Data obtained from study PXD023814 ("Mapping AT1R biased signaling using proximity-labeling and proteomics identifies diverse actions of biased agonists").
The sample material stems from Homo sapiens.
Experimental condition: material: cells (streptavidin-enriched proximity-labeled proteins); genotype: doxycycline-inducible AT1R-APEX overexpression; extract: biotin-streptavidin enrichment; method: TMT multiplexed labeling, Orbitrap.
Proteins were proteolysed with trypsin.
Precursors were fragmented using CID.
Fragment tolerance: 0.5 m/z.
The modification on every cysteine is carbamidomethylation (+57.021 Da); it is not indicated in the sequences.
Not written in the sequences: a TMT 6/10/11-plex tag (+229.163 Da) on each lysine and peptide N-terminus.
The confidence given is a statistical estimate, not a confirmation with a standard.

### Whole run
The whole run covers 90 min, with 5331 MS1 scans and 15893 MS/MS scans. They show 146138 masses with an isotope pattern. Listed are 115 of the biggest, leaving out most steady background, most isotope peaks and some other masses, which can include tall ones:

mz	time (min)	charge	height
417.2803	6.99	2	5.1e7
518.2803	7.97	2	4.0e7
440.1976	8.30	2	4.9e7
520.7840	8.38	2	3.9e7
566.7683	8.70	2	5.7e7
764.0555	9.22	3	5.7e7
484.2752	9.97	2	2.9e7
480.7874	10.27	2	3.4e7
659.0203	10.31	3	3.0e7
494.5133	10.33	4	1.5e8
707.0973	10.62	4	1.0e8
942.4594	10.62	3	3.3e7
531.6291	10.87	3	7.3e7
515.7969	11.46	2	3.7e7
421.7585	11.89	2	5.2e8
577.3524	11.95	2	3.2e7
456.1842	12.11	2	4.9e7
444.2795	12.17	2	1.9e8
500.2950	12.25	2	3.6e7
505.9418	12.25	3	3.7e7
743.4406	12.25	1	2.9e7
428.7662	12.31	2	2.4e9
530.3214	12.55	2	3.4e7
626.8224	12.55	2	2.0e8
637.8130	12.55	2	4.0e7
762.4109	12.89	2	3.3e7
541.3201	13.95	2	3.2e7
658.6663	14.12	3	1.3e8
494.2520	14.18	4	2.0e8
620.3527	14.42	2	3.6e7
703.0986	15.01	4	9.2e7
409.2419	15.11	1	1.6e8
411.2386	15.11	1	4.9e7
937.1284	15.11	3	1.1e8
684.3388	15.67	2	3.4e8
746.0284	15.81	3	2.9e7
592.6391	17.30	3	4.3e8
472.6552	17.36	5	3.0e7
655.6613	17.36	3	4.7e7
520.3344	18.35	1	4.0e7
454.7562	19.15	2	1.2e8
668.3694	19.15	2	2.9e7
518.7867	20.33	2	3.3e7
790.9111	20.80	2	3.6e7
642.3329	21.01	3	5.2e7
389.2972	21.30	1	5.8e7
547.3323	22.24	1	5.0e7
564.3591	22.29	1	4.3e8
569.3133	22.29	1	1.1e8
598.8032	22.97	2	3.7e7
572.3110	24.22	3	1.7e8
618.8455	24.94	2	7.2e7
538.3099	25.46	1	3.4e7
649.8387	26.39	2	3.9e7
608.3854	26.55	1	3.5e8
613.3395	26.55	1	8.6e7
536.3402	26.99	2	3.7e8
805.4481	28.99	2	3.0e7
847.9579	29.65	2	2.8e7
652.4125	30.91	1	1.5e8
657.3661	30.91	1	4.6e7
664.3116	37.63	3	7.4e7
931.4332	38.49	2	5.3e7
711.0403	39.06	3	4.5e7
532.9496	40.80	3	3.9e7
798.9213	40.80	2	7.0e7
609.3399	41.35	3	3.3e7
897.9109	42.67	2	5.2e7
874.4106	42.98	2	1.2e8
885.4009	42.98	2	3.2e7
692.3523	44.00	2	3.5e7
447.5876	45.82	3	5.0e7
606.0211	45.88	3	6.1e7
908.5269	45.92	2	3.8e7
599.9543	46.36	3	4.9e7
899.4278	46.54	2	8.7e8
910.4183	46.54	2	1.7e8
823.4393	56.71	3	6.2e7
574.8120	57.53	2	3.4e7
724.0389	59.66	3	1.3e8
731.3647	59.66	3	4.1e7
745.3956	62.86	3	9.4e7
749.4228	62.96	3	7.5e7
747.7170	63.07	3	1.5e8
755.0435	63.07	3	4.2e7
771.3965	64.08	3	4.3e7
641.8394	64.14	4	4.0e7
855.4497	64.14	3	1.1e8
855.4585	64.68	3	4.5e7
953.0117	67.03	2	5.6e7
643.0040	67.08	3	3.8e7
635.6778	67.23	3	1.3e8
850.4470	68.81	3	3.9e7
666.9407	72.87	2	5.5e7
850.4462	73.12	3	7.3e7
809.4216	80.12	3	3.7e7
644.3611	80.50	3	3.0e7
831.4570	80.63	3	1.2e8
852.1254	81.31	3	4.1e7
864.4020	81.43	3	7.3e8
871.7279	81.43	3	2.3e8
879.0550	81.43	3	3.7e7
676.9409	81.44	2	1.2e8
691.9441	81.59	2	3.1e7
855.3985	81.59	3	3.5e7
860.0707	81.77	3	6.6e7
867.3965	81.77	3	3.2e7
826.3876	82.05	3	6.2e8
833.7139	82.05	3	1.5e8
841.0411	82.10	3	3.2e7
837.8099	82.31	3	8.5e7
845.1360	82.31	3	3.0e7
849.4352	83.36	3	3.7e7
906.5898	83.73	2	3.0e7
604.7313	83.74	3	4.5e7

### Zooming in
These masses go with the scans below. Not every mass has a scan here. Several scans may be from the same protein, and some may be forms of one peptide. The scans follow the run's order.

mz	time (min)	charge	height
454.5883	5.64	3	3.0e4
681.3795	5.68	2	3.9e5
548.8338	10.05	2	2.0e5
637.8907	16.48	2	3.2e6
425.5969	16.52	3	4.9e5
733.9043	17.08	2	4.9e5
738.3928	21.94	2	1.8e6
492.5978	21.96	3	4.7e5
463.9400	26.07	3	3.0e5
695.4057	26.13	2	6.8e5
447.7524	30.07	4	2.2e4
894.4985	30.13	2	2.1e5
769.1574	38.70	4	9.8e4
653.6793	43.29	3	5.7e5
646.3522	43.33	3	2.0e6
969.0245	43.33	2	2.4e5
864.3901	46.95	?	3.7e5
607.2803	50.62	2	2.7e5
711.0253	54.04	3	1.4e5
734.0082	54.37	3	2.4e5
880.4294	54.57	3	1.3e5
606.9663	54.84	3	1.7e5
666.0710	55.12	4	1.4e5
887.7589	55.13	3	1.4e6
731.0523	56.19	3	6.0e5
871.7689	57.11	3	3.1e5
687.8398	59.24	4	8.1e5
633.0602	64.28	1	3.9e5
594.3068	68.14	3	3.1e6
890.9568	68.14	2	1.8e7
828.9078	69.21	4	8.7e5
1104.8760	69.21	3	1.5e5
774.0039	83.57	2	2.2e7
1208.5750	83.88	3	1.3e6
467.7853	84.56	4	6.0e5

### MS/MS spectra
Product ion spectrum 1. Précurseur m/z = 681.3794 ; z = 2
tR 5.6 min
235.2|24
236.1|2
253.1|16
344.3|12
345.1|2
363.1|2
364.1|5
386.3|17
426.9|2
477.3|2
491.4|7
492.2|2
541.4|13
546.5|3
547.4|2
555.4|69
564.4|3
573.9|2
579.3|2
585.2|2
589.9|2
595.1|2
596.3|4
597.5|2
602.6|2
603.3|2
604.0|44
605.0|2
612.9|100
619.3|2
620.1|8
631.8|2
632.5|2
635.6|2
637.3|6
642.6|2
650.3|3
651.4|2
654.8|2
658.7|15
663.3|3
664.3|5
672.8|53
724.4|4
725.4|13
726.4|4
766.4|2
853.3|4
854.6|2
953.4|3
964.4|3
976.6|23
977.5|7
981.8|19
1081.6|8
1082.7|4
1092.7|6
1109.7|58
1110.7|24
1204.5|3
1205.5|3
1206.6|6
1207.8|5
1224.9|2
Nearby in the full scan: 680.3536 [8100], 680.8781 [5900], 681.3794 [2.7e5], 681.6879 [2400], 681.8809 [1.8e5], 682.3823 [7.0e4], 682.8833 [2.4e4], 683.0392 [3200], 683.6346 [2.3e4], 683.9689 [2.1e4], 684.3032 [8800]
Explained peaks: b7^2 (555.4), b7 (1109.7), precursor-H2O^2 (672.8), b8^2 (604.0), b7 iso1 (1110.7), y2-H2O (235.2), y8 (976.6), b1 (386.3), y2 (253.1), b4 (725.4), a7 (1081.6), y8 iso1 (977.5), y5 (637.3), b8 (1206.6), b7-NH3 (1092.7), y3-NH3 (364.1), b8 iso1 (1207.8), b4 iso1 (726.4), y6 (766.4), b3-NH3 (579.3)
Peptide candidates:
- RPLEQQQPH - confident
From: LIM and SH3 domain protein 1 (LASP1, Q14847)

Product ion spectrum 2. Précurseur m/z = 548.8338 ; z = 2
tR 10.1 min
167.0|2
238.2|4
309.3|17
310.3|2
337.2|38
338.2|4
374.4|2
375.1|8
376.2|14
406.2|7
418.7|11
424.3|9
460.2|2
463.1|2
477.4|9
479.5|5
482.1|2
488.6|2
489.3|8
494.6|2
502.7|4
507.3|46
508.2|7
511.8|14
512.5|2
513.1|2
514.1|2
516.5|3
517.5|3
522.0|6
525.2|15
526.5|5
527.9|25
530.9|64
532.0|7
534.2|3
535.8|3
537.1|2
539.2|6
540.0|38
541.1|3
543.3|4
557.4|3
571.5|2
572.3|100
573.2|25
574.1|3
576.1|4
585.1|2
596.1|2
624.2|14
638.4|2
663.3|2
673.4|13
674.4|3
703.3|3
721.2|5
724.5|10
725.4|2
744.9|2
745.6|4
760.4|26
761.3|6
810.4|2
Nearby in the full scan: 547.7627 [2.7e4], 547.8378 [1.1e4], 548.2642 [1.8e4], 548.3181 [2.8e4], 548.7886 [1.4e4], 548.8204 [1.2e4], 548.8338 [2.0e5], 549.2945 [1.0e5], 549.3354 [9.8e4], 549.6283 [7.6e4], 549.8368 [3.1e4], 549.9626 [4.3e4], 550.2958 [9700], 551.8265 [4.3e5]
Explained peaks: no assignments
Peptide candidates: unassigned

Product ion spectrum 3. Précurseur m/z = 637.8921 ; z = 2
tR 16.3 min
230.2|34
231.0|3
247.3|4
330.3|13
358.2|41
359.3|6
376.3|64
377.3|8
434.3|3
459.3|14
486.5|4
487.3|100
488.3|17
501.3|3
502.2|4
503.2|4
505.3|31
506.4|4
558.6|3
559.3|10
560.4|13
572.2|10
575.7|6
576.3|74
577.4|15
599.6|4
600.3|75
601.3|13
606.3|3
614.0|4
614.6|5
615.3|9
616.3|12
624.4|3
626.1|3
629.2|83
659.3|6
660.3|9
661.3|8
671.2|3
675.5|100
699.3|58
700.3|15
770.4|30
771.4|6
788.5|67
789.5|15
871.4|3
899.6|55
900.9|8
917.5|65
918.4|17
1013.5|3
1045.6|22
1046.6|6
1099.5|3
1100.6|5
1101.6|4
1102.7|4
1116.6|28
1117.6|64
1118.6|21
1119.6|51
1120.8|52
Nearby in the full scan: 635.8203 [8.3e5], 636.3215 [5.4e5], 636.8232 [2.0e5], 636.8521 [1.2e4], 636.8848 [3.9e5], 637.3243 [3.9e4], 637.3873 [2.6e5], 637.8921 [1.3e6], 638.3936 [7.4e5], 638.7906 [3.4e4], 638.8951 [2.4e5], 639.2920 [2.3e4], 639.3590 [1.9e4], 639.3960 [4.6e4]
Explained peaks: b2 (487.3), y4 (675.5), precursor-H2O^2 (629.2), b3 (600.3), y3 (576.3), y5 (788.5), y6 (917.5), y1 (376.3), b4 (699.3), b6 (899.6), b1 (358.2), y2 (505.3), b5 (770.4), y6 iso1 (918.4), b2 iso1 (488.3), y5 iso1 (789.5), b4 iso1 (700.3), y3 iso1 (577.4), a2 (459.3), a1 (330.3), b3 iso1 (601.3), y3-NH3 (559.3), a3 (572.2), y1 iso1 (377.3), y2 iso1 (506.4), a6 (871.4)
Peptide candidates:
- QEIVAEK - confident
From: Coronin-1C (CORO1C, Q9ULV4)

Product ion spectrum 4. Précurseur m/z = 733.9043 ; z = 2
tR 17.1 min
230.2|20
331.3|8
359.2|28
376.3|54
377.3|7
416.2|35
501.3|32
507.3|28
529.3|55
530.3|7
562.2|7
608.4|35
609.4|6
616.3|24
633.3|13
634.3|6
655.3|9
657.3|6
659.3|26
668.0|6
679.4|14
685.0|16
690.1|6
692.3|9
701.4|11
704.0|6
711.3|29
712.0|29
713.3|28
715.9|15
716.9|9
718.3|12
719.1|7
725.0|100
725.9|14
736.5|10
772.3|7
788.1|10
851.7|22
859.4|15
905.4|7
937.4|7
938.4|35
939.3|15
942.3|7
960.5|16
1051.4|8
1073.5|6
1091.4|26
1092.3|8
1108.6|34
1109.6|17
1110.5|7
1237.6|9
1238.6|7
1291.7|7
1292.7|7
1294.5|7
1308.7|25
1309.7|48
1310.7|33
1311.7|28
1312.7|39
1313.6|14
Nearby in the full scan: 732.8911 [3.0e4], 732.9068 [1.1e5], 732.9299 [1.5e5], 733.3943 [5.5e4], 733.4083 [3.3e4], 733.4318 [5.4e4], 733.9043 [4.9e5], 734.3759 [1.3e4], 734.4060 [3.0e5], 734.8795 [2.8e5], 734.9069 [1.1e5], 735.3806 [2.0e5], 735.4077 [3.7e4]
Explained peaks: precursor-H2O^2 (725.0), b3 (529.3), y1 (376.3), y3 (608.4), b2 (416.2), y7 (938.4), y9 (1108.6), a3 (501.3), b5-H2O (713.3), b1 (359.2), y2 (507.3), b9 (1091.4), b4 (616.3), y9 iso1 (1109.6), b8 (960.5), y7 iso1 (939.3), b7 (859.4), y4 (679.4), y5-H2O (718.3), y5 (736.5), b9 iso1 (1092.3), a1 (331.3), y8 (1051.4), b3 iso1 (530.3), y1 iso1 (377.3), y3 iso1 (609.4), b9-H2O (1073.5)
Peptide candidates:
- EGISDGATMK - confident
From: RAC-beta serine/threonine-protein kinase (AKT2, P31751)

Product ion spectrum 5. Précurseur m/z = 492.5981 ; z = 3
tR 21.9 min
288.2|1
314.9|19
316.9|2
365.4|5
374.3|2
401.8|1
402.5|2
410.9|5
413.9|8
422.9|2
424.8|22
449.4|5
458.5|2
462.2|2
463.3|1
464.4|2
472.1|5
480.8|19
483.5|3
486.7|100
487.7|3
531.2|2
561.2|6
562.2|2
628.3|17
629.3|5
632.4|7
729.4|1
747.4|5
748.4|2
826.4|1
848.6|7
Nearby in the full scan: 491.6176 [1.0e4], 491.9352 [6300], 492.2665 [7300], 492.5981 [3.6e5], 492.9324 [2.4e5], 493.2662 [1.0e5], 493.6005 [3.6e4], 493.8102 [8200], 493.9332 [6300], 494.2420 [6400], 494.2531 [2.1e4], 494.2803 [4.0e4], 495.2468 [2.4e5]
Explained peaks: precursor-H2O^3 (486.7), b6^2 (424.8), y5^2 (314.9), y5 (628.3), b4 (632.4), b3 (561.2), y5 iso1 (629.3), b5 (747.4), b2 (462.2), y7^2 (422.9), b5^2 (374.3), y4 (531.2), b5 iso1 (748.4), b3 iso1 (562.2)
Peptide candidates:
- TMVADTPENLR - confident
From: LIM and SH3 domain protein 1 (LASP1, Q14847)

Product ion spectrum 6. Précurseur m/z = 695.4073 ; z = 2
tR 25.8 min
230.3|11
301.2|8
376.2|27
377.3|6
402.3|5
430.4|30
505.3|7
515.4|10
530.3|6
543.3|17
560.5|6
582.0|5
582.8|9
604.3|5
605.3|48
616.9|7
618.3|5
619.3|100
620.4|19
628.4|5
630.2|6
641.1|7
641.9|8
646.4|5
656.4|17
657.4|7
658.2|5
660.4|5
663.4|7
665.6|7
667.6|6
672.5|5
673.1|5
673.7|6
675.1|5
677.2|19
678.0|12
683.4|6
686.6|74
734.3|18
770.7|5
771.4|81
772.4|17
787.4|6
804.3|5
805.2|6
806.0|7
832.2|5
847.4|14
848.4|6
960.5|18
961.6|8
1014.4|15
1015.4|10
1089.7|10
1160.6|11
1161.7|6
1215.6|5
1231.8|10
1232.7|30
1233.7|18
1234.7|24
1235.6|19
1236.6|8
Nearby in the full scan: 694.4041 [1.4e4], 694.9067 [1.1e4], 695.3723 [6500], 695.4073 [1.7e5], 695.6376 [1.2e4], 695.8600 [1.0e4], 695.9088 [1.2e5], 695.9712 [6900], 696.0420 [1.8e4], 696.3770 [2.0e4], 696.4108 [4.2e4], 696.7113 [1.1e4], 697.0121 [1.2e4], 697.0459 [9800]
Explained peaks: y3 (619.3), b5 (771.4), precursor-H2O^2 (686.6), b2 (430.4), y1 (376.2), y3 iso1 (620.4), y4 (734.3), y6 (960.5), b3 (543.3), b5 iso1 (772.4), b4 (656.4), b7 (1014.4), y5 (847.4), y7 (1089.7), b7 iso1 (1015.4), b1 (301.2), y6 iso1 (961.6), y2 (505.3), b4 iso1 (657.4), y5 iso1 (848.4), y1 iso1 (377.3), a2 (402.3), a4 (628.4)
Peptide candidates:
- AELLDNEK - confident
From: Calcyclin-binding protein (CACYBP, Q9HB71)

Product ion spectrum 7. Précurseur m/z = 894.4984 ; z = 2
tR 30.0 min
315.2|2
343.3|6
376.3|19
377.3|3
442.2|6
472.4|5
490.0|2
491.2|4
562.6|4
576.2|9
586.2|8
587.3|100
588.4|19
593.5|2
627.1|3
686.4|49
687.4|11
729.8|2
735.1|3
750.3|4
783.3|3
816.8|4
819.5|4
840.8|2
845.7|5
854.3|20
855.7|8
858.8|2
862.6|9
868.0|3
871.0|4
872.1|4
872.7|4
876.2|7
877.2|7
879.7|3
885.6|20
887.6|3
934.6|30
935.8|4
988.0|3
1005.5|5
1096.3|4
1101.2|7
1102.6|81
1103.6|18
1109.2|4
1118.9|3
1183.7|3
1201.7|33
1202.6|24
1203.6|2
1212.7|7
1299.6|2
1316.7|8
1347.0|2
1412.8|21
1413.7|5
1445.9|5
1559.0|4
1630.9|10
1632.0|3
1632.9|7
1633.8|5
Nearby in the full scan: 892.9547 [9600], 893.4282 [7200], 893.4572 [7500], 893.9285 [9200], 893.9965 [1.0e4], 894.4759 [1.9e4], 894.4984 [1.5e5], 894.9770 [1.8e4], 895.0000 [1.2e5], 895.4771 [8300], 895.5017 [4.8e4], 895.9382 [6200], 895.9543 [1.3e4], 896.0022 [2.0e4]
Explained peaks: b3 (587.3), y9 (1102.6), b4 (686.4), y10 (1201.7), y7 (934.6), y10 iso1 (1202.6), b12 (1412.8), precursor-H2O^2 (885.6), b3 iso1 (588.4), y1 (376.3), y9 iso1 (1103.6), b4 iso1 (687.4), y11 (1316.7), b1 (343.3), b12 iso1 (1413.7), y12 (1445.9), y8 (1005.5), b2 (472.4), y5 (750.3), y7 iso1 (935.8), y6-H2O (819.5), y2 (491.2), y1 iso1 (377.3), b5 (783.3), y10-H2O (1183.7), y11-NH3 (1299.6), a1 (315.2)
Peptide candidates:
- IEDVPAPSTSADK - confident
From: Nuclear autoantigenic sperm protein (NASP, P49321)

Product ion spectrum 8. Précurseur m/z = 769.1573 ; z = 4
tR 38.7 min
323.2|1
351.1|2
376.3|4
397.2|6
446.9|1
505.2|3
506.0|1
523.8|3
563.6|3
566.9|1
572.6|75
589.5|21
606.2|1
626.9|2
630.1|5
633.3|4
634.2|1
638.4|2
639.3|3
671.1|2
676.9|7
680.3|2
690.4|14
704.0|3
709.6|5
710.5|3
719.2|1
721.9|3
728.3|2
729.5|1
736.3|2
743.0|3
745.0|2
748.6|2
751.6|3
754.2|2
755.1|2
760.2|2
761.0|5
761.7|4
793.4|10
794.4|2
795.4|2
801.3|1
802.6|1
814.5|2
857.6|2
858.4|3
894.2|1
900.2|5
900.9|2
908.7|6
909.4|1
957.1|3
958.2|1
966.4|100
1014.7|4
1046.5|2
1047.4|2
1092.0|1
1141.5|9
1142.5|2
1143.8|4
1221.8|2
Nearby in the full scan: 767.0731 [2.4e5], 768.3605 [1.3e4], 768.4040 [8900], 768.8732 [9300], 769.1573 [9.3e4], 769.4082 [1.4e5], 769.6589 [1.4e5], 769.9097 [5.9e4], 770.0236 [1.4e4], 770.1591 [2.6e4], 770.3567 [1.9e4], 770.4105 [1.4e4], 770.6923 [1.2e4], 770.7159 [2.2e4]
Explained peaks: b14^2 (966.4), y8^2 (572.6), b7^2 (589.5), y4 (793.4), b18^2 (1141.5), b13^2 (908.7), y4^2 (397.2), y1 (376.3), b15^2 (1014.7), y3 (633.3), y2 (505.2), y7^2 (523.8), y7 (1046.5), y4 iso1 (794.4), y3 iso1 (634.2), y2 iso1 (506.0)
Peptide candidates:
- VDSDSSKPPETLTDPPGVCQEK - confident
From: Protein PRRC2C (PRRC2C, Q9Y520)

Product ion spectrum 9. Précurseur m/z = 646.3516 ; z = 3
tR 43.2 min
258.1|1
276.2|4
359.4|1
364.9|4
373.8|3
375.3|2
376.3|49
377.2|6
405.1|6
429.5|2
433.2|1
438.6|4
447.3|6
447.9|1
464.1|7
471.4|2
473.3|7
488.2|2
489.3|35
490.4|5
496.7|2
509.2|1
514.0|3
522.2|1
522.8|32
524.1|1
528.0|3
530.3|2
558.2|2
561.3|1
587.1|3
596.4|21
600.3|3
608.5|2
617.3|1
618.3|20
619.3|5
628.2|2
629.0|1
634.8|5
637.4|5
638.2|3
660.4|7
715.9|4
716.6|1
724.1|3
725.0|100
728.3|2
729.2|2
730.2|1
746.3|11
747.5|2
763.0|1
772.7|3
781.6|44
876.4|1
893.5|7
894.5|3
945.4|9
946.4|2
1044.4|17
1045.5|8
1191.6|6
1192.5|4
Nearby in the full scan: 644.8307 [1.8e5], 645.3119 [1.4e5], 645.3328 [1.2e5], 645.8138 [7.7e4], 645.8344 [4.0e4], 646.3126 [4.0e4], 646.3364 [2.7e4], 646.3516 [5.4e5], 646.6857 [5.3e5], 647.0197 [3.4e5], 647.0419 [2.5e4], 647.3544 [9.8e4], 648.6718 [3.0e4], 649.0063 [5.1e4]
Explained peaks: b12^2 (725.0), y1 (376.3), b13^2 (781.6), y2 (489.3), b9^2 (522.8), b10^2 (596.4), y3 (618.3), b9 (1044.4), y4 (746.3), b8 (945.4), b9 iso1 (1045.5), b8-H2O^2 (464.1), y5 (893.5), b11^2 (660.4), b8^2 (473.3), b10 (1191.6), y5^2 (447.3), y1 iso1 (377.2), y2 iso1 (490.4), y3 iso1 (619.3), b12-H2O^2 (715.9), b10 iso1 (1192.5), y4^2 (373.8), y5 iso1 (894.5), y3-H2O (600.3), y4 iso1 (747.5), y6^2 (496.7), b6 (729.2), b8 iso1 (946.4), b6 iso1 (730.2)
Peptide candidates:
- AQEGGGSEVFQELK - confident
From: Protein FAM98A (FAM98A, Q8NCA5)

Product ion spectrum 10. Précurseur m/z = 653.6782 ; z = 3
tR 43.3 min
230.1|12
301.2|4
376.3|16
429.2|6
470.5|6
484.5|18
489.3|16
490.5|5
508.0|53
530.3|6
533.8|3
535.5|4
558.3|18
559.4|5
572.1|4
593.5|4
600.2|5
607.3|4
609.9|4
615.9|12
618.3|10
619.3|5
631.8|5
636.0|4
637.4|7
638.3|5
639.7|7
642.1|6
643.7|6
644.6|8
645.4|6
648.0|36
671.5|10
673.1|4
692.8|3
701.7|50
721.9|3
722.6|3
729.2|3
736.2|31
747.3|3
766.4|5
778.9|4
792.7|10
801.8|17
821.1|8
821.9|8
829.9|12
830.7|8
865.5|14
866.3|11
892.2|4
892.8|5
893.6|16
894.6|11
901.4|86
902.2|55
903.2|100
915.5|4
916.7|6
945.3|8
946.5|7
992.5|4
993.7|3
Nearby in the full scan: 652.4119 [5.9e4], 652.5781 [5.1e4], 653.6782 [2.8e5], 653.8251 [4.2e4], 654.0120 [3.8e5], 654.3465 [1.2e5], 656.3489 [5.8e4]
Relative to scan 9, the neutral mass is about 21.98 Da heavier. Shared peaks include scan 9's y1, y2, y3 and y5. Shifted by that mass, divided by the ion's charge: scan 9's b8^2 to 484.5, b9^2 to 533.8, b11^2 to 671.5, b12^2 to 736.2, b13^2 to 792.7.
Explained peaks: y11^2 (701.7), precursor-H2O^3 (648.0), b12^2 (736.2), b8^2 (484.5), b3 (558.3), y1 (376.3), y2 (489.3), y5 (893.6), y8^2 (615.9), y13^2 (829.9), y5 iso1 (894.6), b13^2 (792.7), b11^2 (671.5), y3 (618.3), y13-H2O^2 (821.1), y9^2 (644.6), b2 (429.2), a3 (530.3), y2 iso1 (490.5), b3 iso1 (559.4), y10^2 (673.1), b1 (301.2), b9^2 (533.8)
Peptide candidates:
- AQEGGGSEVFQELK with a sodium ion in place of a proton (+21.982 Da); the site is not settled - fairly confident
From: Protein FAM98A (FAM98A, Q8NCA5)

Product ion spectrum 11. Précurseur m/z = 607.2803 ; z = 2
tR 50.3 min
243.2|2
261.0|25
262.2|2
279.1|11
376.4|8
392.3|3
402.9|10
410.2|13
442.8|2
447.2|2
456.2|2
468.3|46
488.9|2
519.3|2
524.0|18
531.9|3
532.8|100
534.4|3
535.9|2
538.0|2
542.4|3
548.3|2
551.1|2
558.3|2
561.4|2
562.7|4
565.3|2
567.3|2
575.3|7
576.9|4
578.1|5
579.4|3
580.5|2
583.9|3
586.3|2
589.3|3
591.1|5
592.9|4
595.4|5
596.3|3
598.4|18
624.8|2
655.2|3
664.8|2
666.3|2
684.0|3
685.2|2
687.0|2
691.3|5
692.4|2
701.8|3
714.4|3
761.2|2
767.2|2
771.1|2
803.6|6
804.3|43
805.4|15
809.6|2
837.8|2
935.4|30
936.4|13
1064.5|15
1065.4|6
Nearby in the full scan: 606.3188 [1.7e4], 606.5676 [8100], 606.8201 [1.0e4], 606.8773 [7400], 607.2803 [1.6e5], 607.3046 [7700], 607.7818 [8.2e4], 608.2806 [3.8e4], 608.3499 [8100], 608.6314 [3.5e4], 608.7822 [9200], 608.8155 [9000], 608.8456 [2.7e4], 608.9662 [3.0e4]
Explained peaks: no assignments
Peptide candidates: no confident match

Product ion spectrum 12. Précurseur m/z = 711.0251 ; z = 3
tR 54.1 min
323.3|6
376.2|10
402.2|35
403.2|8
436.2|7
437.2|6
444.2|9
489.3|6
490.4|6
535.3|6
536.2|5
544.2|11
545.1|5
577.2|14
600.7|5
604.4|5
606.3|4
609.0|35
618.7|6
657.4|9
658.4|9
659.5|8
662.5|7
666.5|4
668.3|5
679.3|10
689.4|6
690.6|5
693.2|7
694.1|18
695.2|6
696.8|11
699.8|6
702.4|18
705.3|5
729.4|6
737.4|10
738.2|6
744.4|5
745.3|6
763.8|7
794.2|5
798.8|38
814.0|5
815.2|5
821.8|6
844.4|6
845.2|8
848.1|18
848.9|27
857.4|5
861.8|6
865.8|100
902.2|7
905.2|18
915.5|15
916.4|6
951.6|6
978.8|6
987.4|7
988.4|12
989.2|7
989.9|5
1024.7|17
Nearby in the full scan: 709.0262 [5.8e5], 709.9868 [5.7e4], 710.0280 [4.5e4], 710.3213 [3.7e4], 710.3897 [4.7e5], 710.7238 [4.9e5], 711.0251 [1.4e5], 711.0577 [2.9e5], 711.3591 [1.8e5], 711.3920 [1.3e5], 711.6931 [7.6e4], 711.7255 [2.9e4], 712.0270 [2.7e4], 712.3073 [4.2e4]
Explained peaks: b14^2 (865.8), b13-H2O^2 (798.8), y4 (402.2), y11^2 (609.0), b11^2 (694.1), b7 (915.5), b9^2 (577.2), y14^2 (737.4), b4 (658.4), y12-H2O^2 (657.4), b2 (444.2), y4 iso1 (403.2), b7 iso1 (916.4), b5 (729.4), y16^2 (844.4), y7 (744.4), y12^2 (666.5)
Peptide candidates:
- VDTIAADESFSQVDLGGR plus a sodium ion in place of a proton (+21.982 Da), site not determined - fairly confident
From: Ephrin type-B receptor 2 (EPHB2, P29323)

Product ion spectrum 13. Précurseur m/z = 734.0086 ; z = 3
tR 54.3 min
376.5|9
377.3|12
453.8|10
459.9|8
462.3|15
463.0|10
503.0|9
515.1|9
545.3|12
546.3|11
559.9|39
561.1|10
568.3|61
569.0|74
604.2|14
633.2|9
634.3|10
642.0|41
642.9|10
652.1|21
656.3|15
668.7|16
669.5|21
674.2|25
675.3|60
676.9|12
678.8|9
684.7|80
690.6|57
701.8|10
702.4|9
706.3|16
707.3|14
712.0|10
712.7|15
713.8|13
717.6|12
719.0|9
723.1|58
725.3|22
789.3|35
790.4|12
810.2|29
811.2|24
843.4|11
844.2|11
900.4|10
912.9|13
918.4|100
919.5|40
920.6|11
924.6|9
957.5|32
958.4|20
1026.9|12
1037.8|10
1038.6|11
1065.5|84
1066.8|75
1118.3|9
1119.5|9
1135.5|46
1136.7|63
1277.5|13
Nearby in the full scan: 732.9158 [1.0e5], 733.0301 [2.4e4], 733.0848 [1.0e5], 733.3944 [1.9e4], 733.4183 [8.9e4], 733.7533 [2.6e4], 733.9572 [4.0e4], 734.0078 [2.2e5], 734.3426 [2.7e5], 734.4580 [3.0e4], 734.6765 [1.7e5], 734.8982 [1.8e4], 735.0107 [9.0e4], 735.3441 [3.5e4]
Explained peaks: b6 (918.4), b7 (1065.5), y10^2 (568.3), y6 (723.1), y10 (1135.5), y11^2 (642.0), b6 iso1 (919.5), b5 (789.3), b15^2 (957.5), y7 (810.2), b4 (674.2), y5 (652.1), y12^2 or y6-NH3 (706.3), b4-H2O (656.3), y8^2 (462.3), b9 (1277.5), b1 (377.3), b5 iso1 (790.4), b3 (545.3), b13^2 (843.4), b14^2 or b6-H2O (900.4), y4 (515.1)
Peptide candidates:
- FPAEDEFPDLSAHNNHM - confident
From: Creatine kinase B-type (CKB, P12277)

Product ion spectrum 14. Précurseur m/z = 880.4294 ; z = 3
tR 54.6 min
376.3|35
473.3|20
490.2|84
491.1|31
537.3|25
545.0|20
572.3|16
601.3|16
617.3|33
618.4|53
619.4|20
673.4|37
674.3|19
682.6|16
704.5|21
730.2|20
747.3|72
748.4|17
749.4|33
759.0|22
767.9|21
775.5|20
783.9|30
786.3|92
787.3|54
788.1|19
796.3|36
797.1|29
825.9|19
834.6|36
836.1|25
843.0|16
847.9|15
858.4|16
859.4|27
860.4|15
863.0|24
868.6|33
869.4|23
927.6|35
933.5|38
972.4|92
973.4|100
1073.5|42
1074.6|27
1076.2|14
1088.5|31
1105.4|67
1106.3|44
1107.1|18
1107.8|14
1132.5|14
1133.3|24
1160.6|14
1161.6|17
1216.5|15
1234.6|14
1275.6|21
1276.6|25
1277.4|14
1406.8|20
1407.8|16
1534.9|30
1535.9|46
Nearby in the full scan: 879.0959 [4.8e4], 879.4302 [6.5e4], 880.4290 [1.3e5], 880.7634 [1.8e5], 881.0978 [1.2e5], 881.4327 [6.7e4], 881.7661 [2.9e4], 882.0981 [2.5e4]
Explained peaks: b6 (972.4), b5 (786.3), y2 (490.2), y4 (747.3), y8 (1105.4), b5 iso1 (787.3), y3 (618.4), y8 iso1 (1106.3), b7 (1073.5), y6 (933.5), b4 (673.4), b12^2 (796.3), y13^2 (834.6), y1 (376.3), y14^2 (927.6), y9^2 (617.3), y2 iso1 (491.1), y12^2 (783.9), b11 (1534.9), b7 iso1 (1074.6), y5-NH3 (859.4), b11-H2O^2 (759.0), b11^2 (767.9), b9 (1275.6), y3 iso1 (619.4), b10 (1406.8), y2-NH3 (473.3), b4 iso1 (674.3), y4 iso1 (748.4), y10^2 (682.6), y5-H2O (858.4), b10 iso1 (1407.8), y3-NH3 (601.3), b3 (572.3), y9-NH3 (1216.5), y5-NH3 iso1 (860.4), b18^2 or a8 (1132.5), b8 (1160.6)
Peptide candidates:
- DNLTLWTSDMQGDGEEQNK - confident
From: 14-3-3 protein epsilon (YWHAE, P62258)

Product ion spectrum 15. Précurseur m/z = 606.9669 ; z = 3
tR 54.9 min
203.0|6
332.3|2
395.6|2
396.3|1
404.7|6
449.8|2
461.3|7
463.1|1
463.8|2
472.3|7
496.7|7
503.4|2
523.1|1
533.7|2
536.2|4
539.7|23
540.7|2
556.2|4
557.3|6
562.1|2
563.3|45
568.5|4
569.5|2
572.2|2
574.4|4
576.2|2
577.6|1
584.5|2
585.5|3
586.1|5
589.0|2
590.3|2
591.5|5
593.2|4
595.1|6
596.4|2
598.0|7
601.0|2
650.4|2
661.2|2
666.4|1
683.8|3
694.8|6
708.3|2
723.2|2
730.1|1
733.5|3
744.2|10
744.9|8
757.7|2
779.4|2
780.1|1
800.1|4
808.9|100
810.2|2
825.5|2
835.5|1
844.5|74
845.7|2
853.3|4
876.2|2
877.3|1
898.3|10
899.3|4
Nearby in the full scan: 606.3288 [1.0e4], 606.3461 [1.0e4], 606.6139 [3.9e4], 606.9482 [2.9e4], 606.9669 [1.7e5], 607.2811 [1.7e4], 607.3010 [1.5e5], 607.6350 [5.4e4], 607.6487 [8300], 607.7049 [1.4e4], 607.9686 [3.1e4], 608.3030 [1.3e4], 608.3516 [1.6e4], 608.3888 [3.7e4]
Explained peaks: no assignments
Peptide candidates: no peptide assigned

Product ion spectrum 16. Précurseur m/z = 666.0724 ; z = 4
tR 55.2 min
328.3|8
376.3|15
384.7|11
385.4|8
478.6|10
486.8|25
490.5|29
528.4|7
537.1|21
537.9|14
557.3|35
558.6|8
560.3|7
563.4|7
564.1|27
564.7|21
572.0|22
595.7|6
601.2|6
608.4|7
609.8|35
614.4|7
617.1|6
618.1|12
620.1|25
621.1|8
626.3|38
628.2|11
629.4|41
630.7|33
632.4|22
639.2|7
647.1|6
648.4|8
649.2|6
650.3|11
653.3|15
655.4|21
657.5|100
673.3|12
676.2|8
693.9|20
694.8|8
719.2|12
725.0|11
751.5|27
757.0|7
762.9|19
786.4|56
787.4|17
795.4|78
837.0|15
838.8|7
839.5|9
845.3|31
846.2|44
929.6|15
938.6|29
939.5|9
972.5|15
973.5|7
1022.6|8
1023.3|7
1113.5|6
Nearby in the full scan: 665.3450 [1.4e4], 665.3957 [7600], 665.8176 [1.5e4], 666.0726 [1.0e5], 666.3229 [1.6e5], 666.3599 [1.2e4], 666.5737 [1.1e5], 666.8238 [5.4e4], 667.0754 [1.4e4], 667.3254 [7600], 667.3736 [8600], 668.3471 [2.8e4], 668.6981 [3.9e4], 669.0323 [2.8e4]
Relative to scan 14, the neutral mass is about 21.99 Da heavier. The peaks in common include scan 14's b4, b5, b6, y1 and y3. Shifted by that mass, divided by the ion's charge: that scan's y9^2 to 628.2, y10^2 to 693.9, y13^2 to 845.3, y14^2 to 938.6.
Explained peaks: b5 (786.4), b9-H2O^2 (629.4), y13^2 (845.3), y14^2 (938.6), y11^2 (751.5), y10^2 (693.9), b5 iso1 (787.4), y1 (376.3), b6 (972.5), b4 (673.3), y3 (618.1), y9^2 (628.2), b16^2 (1022.6), b6 iso1 (973.5), y3-NH3 (601.2)
Peptide candidates:
- DNLTLWTSDMQGDGEEQNK with a sodium ion in place of a proton (+21.982 Da); the site is not settled - fairly confident
From: 14-3-3 protein epsilon (YWHAE, P62258)

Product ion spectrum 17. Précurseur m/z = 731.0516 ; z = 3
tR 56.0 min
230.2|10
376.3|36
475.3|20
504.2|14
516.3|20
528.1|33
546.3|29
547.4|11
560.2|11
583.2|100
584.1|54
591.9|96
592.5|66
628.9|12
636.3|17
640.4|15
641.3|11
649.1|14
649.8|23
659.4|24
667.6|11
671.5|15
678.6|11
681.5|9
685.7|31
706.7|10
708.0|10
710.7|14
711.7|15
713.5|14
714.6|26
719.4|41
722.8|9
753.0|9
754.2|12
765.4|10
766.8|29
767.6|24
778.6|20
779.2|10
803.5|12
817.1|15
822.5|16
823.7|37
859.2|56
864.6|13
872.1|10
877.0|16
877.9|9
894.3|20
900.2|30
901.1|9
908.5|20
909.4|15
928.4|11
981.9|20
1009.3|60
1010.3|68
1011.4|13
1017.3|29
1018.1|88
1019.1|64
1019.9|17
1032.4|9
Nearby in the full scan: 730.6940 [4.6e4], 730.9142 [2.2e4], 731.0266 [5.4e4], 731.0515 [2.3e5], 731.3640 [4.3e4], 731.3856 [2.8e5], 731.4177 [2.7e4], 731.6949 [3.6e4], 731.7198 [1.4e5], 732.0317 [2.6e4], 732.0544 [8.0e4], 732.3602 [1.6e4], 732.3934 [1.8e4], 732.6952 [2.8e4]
Explained peaks: no assignments
Peptide candidates: unidentified

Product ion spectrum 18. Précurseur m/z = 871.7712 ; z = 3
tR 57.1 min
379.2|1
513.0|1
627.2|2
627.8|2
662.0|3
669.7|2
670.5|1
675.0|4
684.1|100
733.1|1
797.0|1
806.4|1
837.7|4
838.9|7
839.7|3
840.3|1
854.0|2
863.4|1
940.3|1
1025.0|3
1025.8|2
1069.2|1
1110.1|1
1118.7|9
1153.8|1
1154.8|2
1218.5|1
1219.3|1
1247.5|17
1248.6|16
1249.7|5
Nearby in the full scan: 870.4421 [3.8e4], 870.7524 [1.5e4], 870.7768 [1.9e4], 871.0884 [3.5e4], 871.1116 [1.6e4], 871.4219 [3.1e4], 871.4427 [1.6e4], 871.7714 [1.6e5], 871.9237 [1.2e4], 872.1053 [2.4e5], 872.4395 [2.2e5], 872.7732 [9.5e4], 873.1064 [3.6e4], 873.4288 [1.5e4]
Explained peaks: b10^2 (684.1), y11 (1247.5), y11 iso1 (1248.6), b13^2 (837.7), b10-H2O^2 (675.0), b16^2 (1025.0)
Peptide candidates:
- ERPEAPDQTLPPLNNFSVAEC - fairly confident
From: RAC-beta serine/threonine-protein kinase (AKT2, P31751)

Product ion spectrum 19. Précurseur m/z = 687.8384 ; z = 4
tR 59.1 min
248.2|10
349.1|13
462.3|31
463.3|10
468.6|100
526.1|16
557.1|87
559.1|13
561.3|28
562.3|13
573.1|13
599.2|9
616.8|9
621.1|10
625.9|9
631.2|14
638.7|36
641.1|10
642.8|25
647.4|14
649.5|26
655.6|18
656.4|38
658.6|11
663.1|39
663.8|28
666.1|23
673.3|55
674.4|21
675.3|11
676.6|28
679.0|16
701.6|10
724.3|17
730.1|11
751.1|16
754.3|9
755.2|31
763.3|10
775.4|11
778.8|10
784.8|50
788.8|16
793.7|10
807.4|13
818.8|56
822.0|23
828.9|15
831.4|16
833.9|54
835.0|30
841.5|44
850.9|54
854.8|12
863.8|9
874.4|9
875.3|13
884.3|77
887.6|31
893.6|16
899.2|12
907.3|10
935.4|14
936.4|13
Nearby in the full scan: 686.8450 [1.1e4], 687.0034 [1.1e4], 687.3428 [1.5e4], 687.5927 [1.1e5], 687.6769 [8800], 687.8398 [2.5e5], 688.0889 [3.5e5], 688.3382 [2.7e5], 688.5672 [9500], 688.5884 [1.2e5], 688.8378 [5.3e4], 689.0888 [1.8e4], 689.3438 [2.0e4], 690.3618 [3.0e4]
Explained peaks: y15^2 (818.8), b4 (673.3), b4-NH3 (656.4), y14^2 (755.2), y4 (462.3), y5 (561.3), b4 iso1 (674.4), y6 (724.3), y3 (349.1), y5 iso1 (562.3), b15^2 (907.3), y4 iso1 (463.3)
Peptide candidates:
- TDLNPDNLQGGDDLDPN(deam)YVLSSR - doubtful
- TDLNPDN(deam)LQGGDDLDPNYVLSSR - doubtful
- TDLNPDNLQ(deam)GGDDLDPNYVLSSR - doubtful
- TDLN(deam)PDNLQGGDDLDPNYVLSSR - doubtful
From: Creatine kinase B-type (CKB, P12277)

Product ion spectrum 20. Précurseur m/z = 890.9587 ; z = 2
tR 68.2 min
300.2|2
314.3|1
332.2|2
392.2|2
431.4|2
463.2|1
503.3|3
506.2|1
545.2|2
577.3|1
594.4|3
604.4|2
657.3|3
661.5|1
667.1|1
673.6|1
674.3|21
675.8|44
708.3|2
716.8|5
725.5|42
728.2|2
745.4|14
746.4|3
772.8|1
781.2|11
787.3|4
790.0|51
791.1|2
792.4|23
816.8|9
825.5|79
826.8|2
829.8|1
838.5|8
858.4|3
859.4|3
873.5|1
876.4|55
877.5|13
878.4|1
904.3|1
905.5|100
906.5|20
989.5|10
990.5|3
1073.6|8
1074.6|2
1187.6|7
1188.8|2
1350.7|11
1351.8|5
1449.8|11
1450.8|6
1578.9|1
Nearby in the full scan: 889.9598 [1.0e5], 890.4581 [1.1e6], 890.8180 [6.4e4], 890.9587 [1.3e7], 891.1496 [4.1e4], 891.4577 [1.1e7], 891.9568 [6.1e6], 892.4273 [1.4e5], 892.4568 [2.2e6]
Explained peaks: b7 (905.5), y8 (876.4), b6 (792.4), b7 iso1 (906.5), y8 iso1 (877.5), b11 (1350.7), b12 (1449.8), y9 (989.5), b9 (1073.6), b10 (1187.6), b11 iso1 (1351.8), b3 (503.3), y8-H2O (858.4), y5 (594.4), y9 iso1 (990.5), y4 (431.4), y6 (708.3), b10 iso1 (1188.8), y3 (332.2), b9 iso1 (1074.6)
Peptide candidates:
- TGDTGMLPANYVEAI - confident
From: LIM and SH3 domain protein 1 (LASP1, Q14847)

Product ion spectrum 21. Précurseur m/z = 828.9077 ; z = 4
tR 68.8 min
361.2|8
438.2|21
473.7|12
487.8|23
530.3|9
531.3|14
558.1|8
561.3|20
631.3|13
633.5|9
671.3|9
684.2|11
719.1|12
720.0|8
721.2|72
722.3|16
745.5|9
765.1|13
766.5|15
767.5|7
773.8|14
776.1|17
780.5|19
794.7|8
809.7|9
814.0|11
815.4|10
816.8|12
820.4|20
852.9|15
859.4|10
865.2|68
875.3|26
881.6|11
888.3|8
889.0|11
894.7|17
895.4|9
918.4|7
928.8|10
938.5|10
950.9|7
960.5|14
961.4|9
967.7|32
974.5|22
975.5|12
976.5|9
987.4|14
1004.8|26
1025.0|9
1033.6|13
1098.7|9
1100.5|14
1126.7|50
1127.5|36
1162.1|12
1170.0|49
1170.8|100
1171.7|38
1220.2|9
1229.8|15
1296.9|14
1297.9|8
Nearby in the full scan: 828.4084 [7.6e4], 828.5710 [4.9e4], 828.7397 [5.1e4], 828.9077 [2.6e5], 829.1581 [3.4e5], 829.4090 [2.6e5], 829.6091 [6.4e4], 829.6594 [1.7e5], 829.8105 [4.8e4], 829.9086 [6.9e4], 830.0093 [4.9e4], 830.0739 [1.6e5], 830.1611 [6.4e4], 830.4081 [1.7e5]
Explained peaks: b4 (721.2), y21^2 (1126.7), y22^2 (1170.0), b6 (875.3), b7 (974.5), b3 (561.3), y14^2 (776.1), b4 iso1 (722.3), y25^2 or b23-H2O^2 (1296.9), b9-H2O (1100.5), y19^2 (1033.6), y5 (631.3), b7 iso1 (975.5), y16^2 (889.0), b16^2 (938.5), y4 (530.3), y11^2 (633.5), b4^2 (361.2)
Peptide candidates:
- EAMCPGVSGEDSSLLLATQVEGQATNLQR plus a sodium ion in place of a proton (+21.982 Da), site not determined - fairly confident
From: Junction plakoglobin (JUP, P14923)

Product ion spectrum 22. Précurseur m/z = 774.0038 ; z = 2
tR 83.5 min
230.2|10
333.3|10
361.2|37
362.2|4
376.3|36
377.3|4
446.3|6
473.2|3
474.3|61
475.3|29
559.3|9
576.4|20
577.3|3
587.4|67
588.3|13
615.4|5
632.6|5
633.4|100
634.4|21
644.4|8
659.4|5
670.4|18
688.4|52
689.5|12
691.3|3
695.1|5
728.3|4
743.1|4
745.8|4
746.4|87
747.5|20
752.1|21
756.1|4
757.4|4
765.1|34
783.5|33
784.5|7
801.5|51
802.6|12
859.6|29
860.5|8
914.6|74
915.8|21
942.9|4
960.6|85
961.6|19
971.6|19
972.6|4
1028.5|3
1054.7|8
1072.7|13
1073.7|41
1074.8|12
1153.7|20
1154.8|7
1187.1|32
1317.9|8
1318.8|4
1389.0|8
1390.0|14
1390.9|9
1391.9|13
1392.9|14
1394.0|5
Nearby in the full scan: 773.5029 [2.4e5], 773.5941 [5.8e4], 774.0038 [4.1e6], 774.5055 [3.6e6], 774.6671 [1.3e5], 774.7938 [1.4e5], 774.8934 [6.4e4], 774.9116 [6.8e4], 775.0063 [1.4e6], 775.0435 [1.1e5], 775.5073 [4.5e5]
Explained peaks: y4 (633.4), y5 (746.4), y7 (960.6), b6 (914.6), b3 (587.4), b2 (474.3), b4 (688.4), b5 (801.5), y8 (1073.7), b1 (361.2), y1 (376.3), precursor-H2O^2 (765.1), b5-H2O (783.5), y2 (475.3), y6 (859.6), b6 iso1 (915.8), y4 iso1 (634.4), y3 (576.4), y5 iso1 (747.5), b9-H2O (1153.7), y7 iso1 (961.6), b7 (971.6), b4-H2O (670.4), b3 iso1 (588.3), b8 (1072.7), b5 iso1 (802.6), y8 iso1 (1074.8), b4 iso1 (689.5), a1 (333.3), a3 or y3-NH3 (559.3), b8-H2O (1054.7), y6 iso1 (860.5), b5-H2O iso1 (784.5), b9-H2O iso1 (1154.8), a2 (446.3), y4-H2O (615.4), y1 iso1 (377.3), b7 iso1 (972.6), b1 iso1 (362.2), y3 iso1 (577.3)
Peptide candidates:
- MLITILGTVK - confident
From: Galectin-3 (LGALS3, P17931)

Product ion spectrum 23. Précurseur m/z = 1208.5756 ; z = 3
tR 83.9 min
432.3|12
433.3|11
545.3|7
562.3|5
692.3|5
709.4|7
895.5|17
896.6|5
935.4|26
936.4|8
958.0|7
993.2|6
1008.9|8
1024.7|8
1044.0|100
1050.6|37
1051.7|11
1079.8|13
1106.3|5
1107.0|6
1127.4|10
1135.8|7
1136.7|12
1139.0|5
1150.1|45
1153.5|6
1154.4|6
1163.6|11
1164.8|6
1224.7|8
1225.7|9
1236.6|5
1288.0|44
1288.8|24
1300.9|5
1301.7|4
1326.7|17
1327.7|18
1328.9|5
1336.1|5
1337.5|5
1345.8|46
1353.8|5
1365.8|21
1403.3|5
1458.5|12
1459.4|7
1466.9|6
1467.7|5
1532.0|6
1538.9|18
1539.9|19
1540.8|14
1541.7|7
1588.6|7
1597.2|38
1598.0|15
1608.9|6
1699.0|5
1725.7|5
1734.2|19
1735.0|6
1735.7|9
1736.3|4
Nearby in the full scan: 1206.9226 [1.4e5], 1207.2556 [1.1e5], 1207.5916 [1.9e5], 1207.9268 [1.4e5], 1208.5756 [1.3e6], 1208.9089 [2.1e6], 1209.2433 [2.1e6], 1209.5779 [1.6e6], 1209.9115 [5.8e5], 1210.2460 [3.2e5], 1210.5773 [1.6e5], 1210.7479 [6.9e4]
Explained peaks: no assignments
Peptide candidates: no confident match

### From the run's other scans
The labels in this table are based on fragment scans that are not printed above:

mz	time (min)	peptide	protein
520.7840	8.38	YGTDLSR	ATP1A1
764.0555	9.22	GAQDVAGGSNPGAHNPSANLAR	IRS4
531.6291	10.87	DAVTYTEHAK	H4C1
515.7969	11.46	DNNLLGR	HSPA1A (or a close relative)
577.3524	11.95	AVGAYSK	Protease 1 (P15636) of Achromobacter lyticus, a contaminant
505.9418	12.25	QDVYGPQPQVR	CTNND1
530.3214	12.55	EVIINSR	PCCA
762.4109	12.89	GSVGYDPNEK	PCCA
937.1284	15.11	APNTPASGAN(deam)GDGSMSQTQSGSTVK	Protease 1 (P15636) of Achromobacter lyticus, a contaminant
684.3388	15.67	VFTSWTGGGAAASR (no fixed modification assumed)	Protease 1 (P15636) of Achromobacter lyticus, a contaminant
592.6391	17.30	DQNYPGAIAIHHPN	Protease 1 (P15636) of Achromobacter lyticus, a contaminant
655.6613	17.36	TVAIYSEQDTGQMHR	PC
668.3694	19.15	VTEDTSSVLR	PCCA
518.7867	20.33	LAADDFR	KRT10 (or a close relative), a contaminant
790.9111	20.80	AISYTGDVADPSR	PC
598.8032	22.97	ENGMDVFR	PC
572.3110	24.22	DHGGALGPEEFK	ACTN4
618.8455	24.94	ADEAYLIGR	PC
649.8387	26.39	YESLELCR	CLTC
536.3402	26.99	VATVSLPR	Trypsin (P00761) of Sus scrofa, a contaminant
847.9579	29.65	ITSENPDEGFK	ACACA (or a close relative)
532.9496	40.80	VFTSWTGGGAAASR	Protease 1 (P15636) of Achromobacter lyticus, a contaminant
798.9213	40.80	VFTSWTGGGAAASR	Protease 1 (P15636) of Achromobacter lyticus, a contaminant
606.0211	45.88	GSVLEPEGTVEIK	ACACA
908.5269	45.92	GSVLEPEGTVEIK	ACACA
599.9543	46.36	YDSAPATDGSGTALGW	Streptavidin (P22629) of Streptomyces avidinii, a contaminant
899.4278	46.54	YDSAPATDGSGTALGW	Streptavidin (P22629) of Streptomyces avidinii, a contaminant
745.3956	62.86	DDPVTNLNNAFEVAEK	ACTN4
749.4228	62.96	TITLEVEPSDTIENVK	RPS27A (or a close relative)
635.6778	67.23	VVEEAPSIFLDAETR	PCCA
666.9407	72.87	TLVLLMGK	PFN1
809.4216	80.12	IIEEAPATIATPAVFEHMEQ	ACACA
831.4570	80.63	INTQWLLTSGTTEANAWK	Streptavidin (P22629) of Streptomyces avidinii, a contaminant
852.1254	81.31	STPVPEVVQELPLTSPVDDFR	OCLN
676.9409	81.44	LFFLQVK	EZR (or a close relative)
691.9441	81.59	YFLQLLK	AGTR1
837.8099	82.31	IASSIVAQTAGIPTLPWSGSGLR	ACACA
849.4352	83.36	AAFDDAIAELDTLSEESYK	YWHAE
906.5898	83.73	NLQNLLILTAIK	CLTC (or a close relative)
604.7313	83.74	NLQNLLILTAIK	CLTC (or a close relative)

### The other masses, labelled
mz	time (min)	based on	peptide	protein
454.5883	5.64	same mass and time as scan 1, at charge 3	RPLEQQQPH	LASP1
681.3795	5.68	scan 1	RPLEQQQPH	LASP1
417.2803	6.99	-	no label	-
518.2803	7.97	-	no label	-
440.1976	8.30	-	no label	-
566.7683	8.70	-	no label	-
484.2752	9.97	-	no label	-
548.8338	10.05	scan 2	no label	-
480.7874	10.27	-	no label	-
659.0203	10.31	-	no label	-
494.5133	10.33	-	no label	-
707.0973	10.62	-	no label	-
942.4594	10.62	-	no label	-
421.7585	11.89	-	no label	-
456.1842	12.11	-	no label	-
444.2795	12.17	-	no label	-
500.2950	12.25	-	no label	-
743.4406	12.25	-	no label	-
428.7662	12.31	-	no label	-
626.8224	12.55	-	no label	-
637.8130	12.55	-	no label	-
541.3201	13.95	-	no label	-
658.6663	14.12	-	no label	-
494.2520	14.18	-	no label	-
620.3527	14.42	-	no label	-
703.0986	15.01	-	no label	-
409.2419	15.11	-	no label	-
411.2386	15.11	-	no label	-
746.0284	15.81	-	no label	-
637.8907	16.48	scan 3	QEIVAEK	CORO1C
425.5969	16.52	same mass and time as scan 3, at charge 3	QEIVAEK	CORO1C
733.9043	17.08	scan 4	EGISDGATMK	AKT2
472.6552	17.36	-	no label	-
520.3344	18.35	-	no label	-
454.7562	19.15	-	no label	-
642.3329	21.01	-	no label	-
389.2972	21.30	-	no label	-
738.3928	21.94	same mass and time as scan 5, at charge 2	TMVADTPENLR	LASP1
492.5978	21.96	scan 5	TMVADTPENLR	LASP1
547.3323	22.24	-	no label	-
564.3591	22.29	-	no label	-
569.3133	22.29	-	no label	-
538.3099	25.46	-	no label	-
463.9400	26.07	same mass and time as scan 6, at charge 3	AELLDNEK	CACYBP
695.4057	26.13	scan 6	AELLDNEK	CACYBP
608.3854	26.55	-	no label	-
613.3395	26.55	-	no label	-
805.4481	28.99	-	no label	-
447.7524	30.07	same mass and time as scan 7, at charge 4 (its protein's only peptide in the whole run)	IEDVPAPSTSADK	NASP (rests on one peptide)
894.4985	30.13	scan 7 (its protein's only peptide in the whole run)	IEDVPAPSTSADK	NASP (rests on one peptide)
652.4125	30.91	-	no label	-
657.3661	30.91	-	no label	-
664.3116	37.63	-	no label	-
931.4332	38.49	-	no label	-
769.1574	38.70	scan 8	VDSDSSKPPETLTDPPGVCQEK	PRRC2C
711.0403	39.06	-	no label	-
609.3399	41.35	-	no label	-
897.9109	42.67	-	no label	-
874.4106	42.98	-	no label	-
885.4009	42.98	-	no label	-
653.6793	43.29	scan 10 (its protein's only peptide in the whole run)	AQEGGGSEVFQELK with a sodium ion in place of a proton (+21.982 Da); the site is not settled	FAM98A (rests on one peptide)
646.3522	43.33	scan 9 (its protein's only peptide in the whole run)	AQEGGGSEVFQELK	FAM98A (rests on one peptide)
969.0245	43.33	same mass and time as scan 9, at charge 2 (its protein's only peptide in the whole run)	AQEGGGSEVFQELK	FAM98A (rests on one peptide)
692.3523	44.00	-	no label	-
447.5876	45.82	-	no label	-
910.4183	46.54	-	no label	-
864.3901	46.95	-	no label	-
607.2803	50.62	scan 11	no label	-
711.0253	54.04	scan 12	VDTIAADESFSQVDLGGR + a sodium ion in place of a proton (+21.982 Da) (site open)	EPHB2
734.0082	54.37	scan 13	FPAEDEFPDLSAHNNHM	CKB
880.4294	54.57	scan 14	DNLTLWTSDMQGDGEEQNK	YWHAE
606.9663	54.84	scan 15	no label	-
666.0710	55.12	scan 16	DNLTLWTSDMQGDGEEQNK + a sodium ion in place of a proton (+21.982 Da) (site open)	YWHAE
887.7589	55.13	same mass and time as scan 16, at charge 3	DNLTLWTSDMQGDGEEQNK plus a sodium ion in place of a proton (+21.982 Da), site not determined	YWHAE
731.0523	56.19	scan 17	no label	-
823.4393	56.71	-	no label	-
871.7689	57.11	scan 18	ERPEAPDQTLPPLNNFSVAEC	AKT2
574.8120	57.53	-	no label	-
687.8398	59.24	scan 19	TDLNPDNLQGGDDLDPN(deam)YVLSSR (site uncertain)	CKB
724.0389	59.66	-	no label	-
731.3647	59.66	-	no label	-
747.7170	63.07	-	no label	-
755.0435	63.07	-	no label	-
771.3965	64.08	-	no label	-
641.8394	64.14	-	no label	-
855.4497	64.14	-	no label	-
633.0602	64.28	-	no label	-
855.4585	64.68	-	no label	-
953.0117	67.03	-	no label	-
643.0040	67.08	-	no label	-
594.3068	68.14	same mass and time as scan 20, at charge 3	TGDTGMLPANYVEAI	LASP1
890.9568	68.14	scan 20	TGDTGMLPANYVEAI	LASP1
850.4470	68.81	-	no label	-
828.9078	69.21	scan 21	EAMCPGVSGEDSSLLLATQVEGQATNLQR + a sodium ion in place of a proton (+21.982 Da) (site open)	JUP
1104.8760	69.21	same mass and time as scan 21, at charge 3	EAMCPGVSGEDSSLLLATQVEGQATNLQR with a sodium ion in place of a proton (+21.982 Da) (unlocalised)	JUP
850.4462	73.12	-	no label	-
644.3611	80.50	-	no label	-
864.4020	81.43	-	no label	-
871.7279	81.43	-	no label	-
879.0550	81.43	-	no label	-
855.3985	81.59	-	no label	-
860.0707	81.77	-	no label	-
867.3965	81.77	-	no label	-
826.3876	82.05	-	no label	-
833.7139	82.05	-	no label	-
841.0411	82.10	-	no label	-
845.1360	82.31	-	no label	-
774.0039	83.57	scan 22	MLITILGTVK	LGALS3
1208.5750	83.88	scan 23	no label	-
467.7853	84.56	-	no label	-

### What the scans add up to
- Scans 1, 5 and 20: 3 peptides of LIM and SH3 domain protein 1 (LASP1, Q14847). These scans cover residues 63-73, 154-162 and 247-261 of its 261 residues.
- Scans 4 and 18: 2 peptides of RAC-beta serine/threonine-protein kinase (AKT2, P31751). These scans cover residues 40-60 and 299-308 of its 481 residues.
- Scans 13 and 19: 2 peptides of Creatine kinase B-type (CKB, P12277). These scans cover residues 14-30 and 108-130 of its 381 residues.